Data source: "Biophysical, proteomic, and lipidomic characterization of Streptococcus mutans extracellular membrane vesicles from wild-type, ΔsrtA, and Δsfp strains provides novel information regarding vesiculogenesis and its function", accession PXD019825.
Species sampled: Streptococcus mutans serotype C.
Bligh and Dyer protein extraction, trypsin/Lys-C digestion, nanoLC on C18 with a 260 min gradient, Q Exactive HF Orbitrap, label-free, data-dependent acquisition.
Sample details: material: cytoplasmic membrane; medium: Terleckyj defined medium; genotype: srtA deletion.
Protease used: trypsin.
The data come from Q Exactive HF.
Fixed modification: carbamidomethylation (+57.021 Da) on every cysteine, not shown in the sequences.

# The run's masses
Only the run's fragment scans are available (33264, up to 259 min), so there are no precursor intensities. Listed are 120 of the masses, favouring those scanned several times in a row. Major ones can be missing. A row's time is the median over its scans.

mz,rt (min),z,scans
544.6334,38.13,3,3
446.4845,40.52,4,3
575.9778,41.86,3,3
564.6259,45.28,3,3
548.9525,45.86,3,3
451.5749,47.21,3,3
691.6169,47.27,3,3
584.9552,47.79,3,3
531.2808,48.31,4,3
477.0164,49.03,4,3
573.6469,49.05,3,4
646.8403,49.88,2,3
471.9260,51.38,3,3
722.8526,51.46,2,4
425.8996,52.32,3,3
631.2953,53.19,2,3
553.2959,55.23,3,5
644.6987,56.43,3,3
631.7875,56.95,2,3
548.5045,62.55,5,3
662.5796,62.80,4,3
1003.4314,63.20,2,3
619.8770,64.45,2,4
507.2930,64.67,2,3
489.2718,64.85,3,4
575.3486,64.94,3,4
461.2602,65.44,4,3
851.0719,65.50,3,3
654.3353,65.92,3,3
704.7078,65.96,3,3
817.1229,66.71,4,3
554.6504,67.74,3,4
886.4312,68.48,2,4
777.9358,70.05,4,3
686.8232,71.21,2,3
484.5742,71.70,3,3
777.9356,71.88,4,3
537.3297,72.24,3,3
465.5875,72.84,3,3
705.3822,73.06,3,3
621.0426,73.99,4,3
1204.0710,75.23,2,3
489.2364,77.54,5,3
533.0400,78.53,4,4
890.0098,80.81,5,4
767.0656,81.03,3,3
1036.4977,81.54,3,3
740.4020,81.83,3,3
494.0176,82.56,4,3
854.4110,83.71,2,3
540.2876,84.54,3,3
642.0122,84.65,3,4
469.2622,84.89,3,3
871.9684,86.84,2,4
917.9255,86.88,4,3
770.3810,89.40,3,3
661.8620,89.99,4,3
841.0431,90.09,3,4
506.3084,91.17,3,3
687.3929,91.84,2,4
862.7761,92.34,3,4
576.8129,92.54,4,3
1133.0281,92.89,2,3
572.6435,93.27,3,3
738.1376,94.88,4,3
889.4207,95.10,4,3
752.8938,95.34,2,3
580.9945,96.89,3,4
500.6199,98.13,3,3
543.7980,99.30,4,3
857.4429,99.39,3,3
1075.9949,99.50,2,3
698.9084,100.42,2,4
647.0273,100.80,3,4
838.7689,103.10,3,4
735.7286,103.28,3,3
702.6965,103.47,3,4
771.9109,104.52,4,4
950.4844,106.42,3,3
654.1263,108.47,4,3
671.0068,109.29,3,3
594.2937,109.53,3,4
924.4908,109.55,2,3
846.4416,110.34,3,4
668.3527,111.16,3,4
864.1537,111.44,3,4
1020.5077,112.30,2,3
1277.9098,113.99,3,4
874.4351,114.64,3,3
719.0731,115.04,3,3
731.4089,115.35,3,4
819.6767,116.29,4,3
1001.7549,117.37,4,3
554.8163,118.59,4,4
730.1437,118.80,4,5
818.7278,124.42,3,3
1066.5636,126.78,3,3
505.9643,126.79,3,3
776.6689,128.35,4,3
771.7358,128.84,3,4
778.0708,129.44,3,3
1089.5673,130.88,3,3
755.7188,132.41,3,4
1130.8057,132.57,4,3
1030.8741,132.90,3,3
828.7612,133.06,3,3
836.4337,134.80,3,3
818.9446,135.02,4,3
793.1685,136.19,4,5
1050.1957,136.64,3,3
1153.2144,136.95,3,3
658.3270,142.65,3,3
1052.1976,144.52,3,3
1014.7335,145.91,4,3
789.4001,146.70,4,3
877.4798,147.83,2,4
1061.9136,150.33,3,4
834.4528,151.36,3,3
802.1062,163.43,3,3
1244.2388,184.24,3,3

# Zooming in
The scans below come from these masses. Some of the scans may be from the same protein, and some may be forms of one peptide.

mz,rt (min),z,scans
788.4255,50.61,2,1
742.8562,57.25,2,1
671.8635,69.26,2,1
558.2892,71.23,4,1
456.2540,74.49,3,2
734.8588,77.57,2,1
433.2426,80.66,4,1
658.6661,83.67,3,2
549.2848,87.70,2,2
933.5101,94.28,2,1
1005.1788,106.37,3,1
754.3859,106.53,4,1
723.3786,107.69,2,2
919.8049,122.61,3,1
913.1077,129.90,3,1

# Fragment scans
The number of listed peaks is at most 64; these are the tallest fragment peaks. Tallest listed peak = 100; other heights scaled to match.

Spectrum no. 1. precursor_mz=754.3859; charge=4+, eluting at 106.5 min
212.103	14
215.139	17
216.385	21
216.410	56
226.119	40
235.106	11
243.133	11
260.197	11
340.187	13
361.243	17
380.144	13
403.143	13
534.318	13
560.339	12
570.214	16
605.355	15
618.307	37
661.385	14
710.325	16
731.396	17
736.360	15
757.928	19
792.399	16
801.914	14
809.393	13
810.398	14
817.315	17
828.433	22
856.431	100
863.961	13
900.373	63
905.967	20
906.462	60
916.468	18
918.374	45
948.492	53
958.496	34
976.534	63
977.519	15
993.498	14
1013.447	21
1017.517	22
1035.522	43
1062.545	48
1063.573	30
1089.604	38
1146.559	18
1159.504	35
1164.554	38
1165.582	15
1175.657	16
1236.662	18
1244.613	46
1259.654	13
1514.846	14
Annotated peaks:
ion	m/z
y2	260.20
y3	361.24
y5	560.34
y6	661.39
y9	948.49
y10	1035.52
y11	1164.55
y10-H2O	1017.52
y11-H2O	1146.56
y12-H2O	1259.65
b15-H2O++	810.40
b17-H2O++	916.47
Candidate: QKGVDFLAQGTLYTDVIESGTETAQTIK isolated at M+1 (45%); alternatively QKGVDFLAQ[+0.9840]GTLYTDVIESGTETAQTIK (20%); alternatively Q[+0.9840]KGVDFLAQGTLYTDVIESGTETAQTIK (15%)

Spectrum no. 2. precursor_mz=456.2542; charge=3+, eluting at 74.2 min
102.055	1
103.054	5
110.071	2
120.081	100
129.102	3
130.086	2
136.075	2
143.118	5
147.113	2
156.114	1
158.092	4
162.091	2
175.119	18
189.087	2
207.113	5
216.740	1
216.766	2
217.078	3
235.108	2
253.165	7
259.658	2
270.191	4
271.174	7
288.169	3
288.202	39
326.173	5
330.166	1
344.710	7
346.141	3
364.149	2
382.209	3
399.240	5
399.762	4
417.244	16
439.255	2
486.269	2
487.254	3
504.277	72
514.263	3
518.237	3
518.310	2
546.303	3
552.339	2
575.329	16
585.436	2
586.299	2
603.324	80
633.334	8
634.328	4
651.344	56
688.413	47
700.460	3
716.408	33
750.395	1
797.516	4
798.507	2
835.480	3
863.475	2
Annotated peaks:
ion	m/z
y1	175.12
y2	288.20
y3	417.24
y4	504.28
y5	651.34
y5++	326.17
b2	270.19
b4	546.30
b5	603.32
b6	716.41
b7	863.48
y1-NH3	158.09
y2-NH3	271.17
y4-H2O	486.27
y4-NH3	487.25
y5-H2O	633.33
b2-NH3	253.17
b3-NH3	382.21
b5-NH3	586.30
a4	518.31
a5	575.33
a6	688.41
a7	835.48
int. FS-CO	207.11
int. FS	235.11
int. SEL	330.17
int. FSE-H2O	346.14
int. FSE	364.15
imm. E	102.06
imm. F	120.08
Candidate: IREFGIFSELR (99%)

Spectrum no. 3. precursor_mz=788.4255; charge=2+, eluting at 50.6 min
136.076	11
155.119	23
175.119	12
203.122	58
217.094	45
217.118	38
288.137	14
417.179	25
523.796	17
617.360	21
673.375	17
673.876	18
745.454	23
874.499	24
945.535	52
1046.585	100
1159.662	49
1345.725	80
Annotated peaks:
ion	m/z
y1	175.12
y5	617.36
y6	745.45
y7	874.50
y8	945.54
y9	1046.59
y9++	523.80
y10	1159.66
y12	1345.73
y12++	673.38
b3	288.14
b4	417.18
a2	203.12
y12++ isotope	673.88
Candidate: VMGEITAEKLETVR (99%)

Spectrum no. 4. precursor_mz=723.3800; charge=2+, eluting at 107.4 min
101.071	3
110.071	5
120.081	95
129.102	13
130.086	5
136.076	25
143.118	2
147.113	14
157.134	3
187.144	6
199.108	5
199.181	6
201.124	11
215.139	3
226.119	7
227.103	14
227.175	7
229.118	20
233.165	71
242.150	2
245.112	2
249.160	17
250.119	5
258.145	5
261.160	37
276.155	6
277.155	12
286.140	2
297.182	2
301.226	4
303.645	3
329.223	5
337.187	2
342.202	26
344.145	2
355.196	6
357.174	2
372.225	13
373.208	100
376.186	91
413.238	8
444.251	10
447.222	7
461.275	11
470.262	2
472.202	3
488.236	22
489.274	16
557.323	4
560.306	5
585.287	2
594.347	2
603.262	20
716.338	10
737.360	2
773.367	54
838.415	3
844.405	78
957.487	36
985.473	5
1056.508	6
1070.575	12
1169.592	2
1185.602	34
Annotated peaks:
ion	m/z
y1	147.11
y2	276.16
y3	373.21
y4	488.24
y5	603.26
y7	773.37
y8	844.41
y9	957.49
y10	1070.58
y11	1185.60
b2	261.16
b3	376.19
b4	489.27
y1-H2O	129.10
y1-NH3	130.09
y2-H2O	258.15
y3-H2O	355.20
a2	233.17
a4	461.28
int. PE-CO	199.11
int. LL-CO	199.18
int. LD-CO	201.12
int. PE	227.10
int. LL	227.18
int. LD	229.12
int. LAG	242.15
int. GID	286.14
int. LDL	342.20
int. IDD	344.15
int. AGID	357.17
int. DLLA	413.24
imm. F	120.08
Candidate: FLDLLAGIDDPEK (99%)

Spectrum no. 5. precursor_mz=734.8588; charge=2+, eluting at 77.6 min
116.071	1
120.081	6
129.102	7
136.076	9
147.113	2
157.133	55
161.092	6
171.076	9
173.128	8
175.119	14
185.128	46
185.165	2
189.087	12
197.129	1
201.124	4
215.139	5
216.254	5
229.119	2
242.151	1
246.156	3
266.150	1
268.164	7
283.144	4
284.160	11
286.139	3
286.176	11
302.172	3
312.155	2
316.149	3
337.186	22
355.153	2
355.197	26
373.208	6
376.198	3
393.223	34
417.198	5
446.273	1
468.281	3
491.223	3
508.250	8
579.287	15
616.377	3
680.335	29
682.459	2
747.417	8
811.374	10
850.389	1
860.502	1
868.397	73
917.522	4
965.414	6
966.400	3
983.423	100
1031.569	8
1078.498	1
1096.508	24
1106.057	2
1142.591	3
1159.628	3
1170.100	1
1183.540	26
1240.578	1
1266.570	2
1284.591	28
Annotated peaks:
ion	m/z
y1	175.12
y2	246.16
y3	393.22
y4	508.25
y5	579.29
y6	680.34
y7	811.37
y8	868.40
y9	983.42
y10	1096.51
y11	1183.54
y12	1284.59
b2	185.13
b3	286.18
b4	373.21
y3-NH3	376.20
y4-NH3	491.22
y8-H2O	850.39
y9-H2O	965.41
y9-NH3	966.40
y10-H2O	1078.50
y12-H2O	1266.57
b3-H2O	268.16
b4-H2O	355.20
b5-H2O	468.28
a2	157.13
int. TS-CO	161.09
int. TS-H2O	171.08
int. SI-CO	173.13
int. TS	189.09
int. IT-H2O	197.13
int. SI	201.12
int. IT	215.14
int. ID	229.12
int. ITS-H2O	284.16
int. IDG	286.14
int. ITS	302.17
int. SID	316.15
int. TSID	417.20
imm. F	120.08
Candidate: AITSIDGMTADFAR (99%)

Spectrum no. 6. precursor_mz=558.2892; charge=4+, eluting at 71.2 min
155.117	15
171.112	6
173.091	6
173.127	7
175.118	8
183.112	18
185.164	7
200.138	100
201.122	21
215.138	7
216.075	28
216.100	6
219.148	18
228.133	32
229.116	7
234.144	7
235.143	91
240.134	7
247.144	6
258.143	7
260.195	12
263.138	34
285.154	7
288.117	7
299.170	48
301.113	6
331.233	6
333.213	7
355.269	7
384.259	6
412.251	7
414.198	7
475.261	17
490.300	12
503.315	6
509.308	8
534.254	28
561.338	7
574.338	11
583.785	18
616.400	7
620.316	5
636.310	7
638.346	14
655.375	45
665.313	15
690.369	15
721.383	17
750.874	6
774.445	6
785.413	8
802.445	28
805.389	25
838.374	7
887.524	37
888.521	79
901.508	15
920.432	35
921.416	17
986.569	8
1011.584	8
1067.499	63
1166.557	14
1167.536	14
Annotated peaks:
ion	m/z
y4	490.30
y5	561.34
y6	690.37
y8	920.43
y9	1067.50
y9++	534.25
y10	1166.56
y10++	583.79
y11++	665.31
b3	355.27
b6	655.38
b7	802.45
b8	901.51
y2-NH3	258.14
b5-NH3	509.31
b6-NH3	638.35
b7-NH3	785.41
a7	774.45
int. IGN	285.15
int. EAS	288.12
int. GNE	301.11
int. IGNE	414.20
Candidate: KIIGNEFVYVFDDEASKQK (99%)

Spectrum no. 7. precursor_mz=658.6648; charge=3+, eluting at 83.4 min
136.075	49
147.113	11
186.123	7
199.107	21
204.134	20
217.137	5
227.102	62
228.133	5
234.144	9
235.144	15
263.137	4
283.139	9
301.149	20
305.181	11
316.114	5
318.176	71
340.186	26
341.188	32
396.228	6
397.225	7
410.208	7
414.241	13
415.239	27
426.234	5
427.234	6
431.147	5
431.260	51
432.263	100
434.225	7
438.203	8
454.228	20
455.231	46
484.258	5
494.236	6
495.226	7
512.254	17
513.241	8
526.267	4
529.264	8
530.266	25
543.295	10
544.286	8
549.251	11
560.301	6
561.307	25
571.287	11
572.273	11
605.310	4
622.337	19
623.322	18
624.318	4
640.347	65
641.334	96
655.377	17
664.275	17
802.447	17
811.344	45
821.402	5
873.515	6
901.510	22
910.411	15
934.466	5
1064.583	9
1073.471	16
Relative to scan 6, the neutral mass is about 256.16 Da lighter. The peaks in common include that scan's b6, b7 and b8. Moved by the same mass: that scan's y4 to 234.14 (y2 here), y5 to 305.18 (y3 here), y6 to 434.23 (y4 here), y8 to 664.28 (y6 here), y9 to 811.34 (y7 here).
Annotated peaks:
ion	m/z
y1	147.11
y2	234.14
y3	305.18
y4	434.23
y5	549.25
y6	664.28
y7	811.34
y8	910.41
y9	1073.47
b6	655.38
b7	802.45
b8	901.51
b9	1064.58
a8	873.52
int. DEA	316.11
int. FVY	410.21
imm. Y	136.08
Candidate: KIIGNEFVYVFDDEASK (99%)

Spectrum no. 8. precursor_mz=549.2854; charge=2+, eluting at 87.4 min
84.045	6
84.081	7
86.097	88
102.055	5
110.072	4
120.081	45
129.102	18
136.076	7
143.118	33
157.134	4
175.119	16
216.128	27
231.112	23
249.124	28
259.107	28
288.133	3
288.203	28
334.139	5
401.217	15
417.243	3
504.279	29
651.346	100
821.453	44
Compared with scan 2, the neutral mass is about 269.18 Da lighter. The peaks in common include scan 2's y1, y2, y3, y4 and y5. Shifted by that mass: that scan's b5 to 334.14 (b3 here).
Annotated peaks:
ion	m/z
y1	175.12
y2	288.20
y3	417.24
y4	504.28
y5	651.35
y7	821.45
b3	334.14
b2-H2O	259.11
a1	102.06
a2	249.12
imm. E-H2O	84.05
imm. L/I	86.10
imm. F	120.08
Candidate: EFGIFSELR (99%)

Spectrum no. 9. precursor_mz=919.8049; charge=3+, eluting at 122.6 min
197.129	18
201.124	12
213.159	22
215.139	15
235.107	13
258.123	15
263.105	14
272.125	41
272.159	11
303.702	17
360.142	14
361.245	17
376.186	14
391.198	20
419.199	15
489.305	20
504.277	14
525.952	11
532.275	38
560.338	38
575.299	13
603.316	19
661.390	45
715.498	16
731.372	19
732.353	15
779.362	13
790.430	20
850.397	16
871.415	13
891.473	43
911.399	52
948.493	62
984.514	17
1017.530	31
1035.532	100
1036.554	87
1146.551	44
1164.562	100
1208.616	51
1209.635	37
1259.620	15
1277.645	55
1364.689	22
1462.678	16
Annotated peaks:
ion	m/z
y3	361.25
y4	489.31
y5	560.34
y6	661.39
y7	790.43
y8	891.47
y9	948.49
y10	1035.53
y11	1164.56
y12	1277.65
b3	272.13
b4	419.20
b5	532.28
b6	603.32
b7	731.37
y5-NH3++	272.16
y10-H2O	1017.53
y11-H2O	1146.55
b9-H2O	871.42
b10-H2O	984.51
a4	391.20
int. TL-H2O	197.13
int. VI	213.16
int. TL	215.14
int. DFL	376.19
Candidate: GVDFLAQGTLYTDVIESGTETAQTIK (90%)

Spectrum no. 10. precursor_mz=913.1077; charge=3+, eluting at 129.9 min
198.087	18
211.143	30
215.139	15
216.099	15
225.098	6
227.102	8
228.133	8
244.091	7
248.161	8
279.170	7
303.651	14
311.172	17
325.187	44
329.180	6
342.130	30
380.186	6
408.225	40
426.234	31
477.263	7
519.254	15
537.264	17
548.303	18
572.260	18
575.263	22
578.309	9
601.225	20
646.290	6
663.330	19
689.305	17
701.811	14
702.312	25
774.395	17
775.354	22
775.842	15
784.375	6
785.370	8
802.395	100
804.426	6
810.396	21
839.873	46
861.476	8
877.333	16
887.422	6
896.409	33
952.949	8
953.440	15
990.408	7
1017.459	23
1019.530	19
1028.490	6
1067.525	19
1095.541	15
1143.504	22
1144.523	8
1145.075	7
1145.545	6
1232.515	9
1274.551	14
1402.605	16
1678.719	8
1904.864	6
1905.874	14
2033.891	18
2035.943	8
Annotated peaks:
ion	m/z
y2	279.17
b2	225.10
b5	575.26
b7	689.31
b8	802.40
b10	1028.49
b11	1143.50
b11++	572.26
b12	1274.55
b13	1402.61
b13++	701.81
b14++	775.35
b15	1678.72
b15++	839.87
b16++	896.41
b17	1904.86
b17++	952.95
b18++	1017.46
b8-H2O	784.38
b8-NH3	785.37
a8	774.40
int. GGL	228.13
int. LNT-H2O	311.17
int. PLN	325.19
int. LNT	329.18
int. PED	342.13
int. PLNT	426.23
int. PEDMQ	601.23
b17 isotope	1905.87
Candidate: SHHNVGGLPEDMQFELIEPLNTLF (99%)

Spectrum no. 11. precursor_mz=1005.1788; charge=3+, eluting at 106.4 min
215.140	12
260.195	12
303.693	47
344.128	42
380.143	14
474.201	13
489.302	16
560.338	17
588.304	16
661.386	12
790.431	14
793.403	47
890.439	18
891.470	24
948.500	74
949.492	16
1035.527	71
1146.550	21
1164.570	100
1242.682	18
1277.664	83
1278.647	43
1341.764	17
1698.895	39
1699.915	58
Against scan 9, this peptide measures about 256.12 Da heavier. Recurring here: that scan's y5, y6, y7, y8, y9, y10, y11 and y12.
Annotated peaks:
ion	m/z
y2	260.20
y4	489.30
y5	560.34
y6	661.39
y7	790.43
y8	891.47
y9	948.50
y10	1035.53
y11	1164.57
y12	1277.66
y11-H2O	1146.55
int. TL	215.14
int. YTD	380.14
Candidate: QKGVDFLAQGTLYTDVIESGTETAQTIK (90%)

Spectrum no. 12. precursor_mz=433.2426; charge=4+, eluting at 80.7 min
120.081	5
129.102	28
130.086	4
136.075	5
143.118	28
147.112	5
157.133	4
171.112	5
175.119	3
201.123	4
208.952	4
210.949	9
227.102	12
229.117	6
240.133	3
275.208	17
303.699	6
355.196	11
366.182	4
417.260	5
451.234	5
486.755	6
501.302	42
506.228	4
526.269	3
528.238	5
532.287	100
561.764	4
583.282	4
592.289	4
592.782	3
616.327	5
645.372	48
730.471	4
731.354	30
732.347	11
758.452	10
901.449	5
Annotated peaks:
ion	m/z
y1	147.11
y2	275.21
y4	501.30
y5	616.33
y6	731.35
y6++	366.18
y8	901.45
y8++	451.23
y9++	486.76
b3	417.26
b4	532.29
b5	645.37
b6	758.45
y1-H2O	129.10
y1-NH3	130.09
int. GI-CO	143.12
int. GI	171.11
int. LD-CO	201.12
int. PE	227.10
int. LD	229.12
int. PEK	355.20
imm. F	120.08
Candidate: RFLDLLAGIDDPEKK (99%)

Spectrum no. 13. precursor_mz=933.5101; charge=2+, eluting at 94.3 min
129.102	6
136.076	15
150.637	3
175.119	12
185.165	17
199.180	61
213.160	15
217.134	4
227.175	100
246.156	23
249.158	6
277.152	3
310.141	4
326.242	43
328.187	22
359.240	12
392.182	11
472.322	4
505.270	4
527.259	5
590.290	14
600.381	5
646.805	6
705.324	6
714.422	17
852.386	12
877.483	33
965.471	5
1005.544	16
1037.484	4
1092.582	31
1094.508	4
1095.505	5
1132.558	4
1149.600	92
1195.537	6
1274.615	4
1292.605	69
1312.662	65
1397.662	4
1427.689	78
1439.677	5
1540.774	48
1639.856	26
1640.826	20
Annotated peaks:
ion	m/z
y1	175.12
y2	246.16
y3	359.24
y4	472.32
y5	600.38
y6	714.42
y7	877.48
y8	1005.54
y9	1092.58
y10	1149.60
y11	1312.66
y12	1427.69
y13	1540.77
y14	1639.86
b2	227.18
b3	326.24
y10-NH3	1132.56
a2	199.18
int. IV-CO	185.17
int. IV	213.16
int. VLD	328.19
int. LDY	392.18
imm. Y	136.08
Candidate: IIVLDYGSQYNQLIAR (99%)
Likely co-fragmented peptide: VGDGPFPTELFDQTGER [z=2] - y5 590.29, y7 852.39, y8 965.47, y9 1094.51, y11 1292.61, y12 1439.68

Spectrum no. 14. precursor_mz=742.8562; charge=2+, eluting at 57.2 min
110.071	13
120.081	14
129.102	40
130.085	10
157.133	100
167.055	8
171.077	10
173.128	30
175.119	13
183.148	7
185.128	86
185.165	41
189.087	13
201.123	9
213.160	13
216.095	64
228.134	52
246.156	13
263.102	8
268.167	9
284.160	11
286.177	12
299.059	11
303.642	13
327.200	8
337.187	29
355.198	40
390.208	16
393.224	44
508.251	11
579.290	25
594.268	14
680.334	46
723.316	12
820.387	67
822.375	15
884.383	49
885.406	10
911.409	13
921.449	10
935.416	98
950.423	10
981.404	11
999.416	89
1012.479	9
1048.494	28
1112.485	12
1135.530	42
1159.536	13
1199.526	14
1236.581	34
Compared with scan 5, this peptide measures about 15.99 Da heavier. Recurring here: scan 5's b2, b3, y1, y2, y3, y4, y5 and y6. Shifted by that mass: scan 5's y8 to 884.38, y9 to 999.42, y10 to 1112.49, y11 to 1199.53.
Annotated peaks:
ion	m/z
y1	175.12
y2	246.16
y3	393.22
y4	508.25
y5	579.29
y6	680.33
y8	884.38
y9	999.42
y10	1112.49
y11	1199.53
b2	185.13
b3	286.18
y9-CH4SO	935.42
y9-H2O	981.40
y11-CH4SO	1135.53
y12-CH4SO	1236.58
b3-H2O	268.17
b4-H2O	355.20
a2	157.13
int. TS-H2O	171.08
int. SI-CO	173.13
int. TS	189.09
int. SI	201.12
int. DF	263.10
imm. F	120.08
Candidate: AITSIDGM[+15.9949]TADFAR (99%)

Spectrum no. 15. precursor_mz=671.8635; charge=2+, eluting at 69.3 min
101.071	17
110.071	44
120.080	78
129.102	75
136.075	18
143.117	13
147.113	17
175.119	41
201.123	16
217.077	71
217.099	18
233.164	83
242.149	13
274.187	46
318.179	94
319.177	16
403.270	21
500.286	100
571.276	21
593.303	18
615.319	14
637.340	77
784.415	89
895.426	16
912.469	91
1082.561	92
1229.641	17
Annotated peaks:
ion	m/z
y1	175.12
y2	274.19
y4	500.29
y5	637.34
y5++	319.18
y6	784.42
y7	912.47
y9	1082.56
y10	1229.64
y10++	615.32
b3	318.18
y7-NH3	895.43
a2	233.16
int. IQ	242.15
imm. Q	101.07
imm. H	110.07
imm. F	120.08
Candidate: IFGIQFHPEVR (90%)

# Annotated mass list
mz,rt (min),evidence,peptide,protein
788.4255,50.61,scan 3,VMGEITAEKLETVR,guaA
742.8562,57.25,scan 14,AITSIDGM[+15.9949]TADFAR,guaA
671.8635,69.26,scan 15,IFGIQFHPEVR,guaA
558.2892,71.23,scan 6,KIIGNEFVYVFDDEASKQK,guaA
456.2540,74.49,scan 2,IREFGIFSELR,guaA
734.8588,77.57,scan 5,AITSIDGMTADFAR,guaA
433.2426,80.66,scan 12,RFLDLLAGIDDPEKK,guaA
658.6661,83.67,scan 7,KIIGNEFVYVFDDEASK,guaA
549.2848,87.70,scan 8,EFGIFSELR,guaA
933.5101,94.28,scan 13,IIVLDYGSQYNQLIAR,guaA
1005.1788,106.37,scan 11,QKGVDFLAQGTLYTDVIESGTETAQTIK,guaA
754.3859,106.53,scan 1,QKGVDFLAQGTLYTDVIESGTETAQTIK isolated at M+1 (only a guess),"guaA, if the peptide is right"
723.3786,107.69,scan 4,FLDLLAGIDDPEK,guaA
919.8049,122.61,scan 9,GVDFLAQGTLYTDVIESGTETAQTIK,guaA
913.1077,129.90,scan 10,SHHNVGGLPEDMQFELIEPLNTLF,guaA

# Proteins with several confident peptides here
- Scans 2, 3, 4, 5, 6, 7, 8, 9, 10, 11, 12, 13, 14 and 15: 13 peptides of GMP synthase [glutamine-hydrolyzing] (guaA, Q8DU81). These scans cover residues 10-25, 27-37, 170-180, 288-302, 304-372, 404-417 and 466-479 of its 517 residues. Scan 1 may belong here too.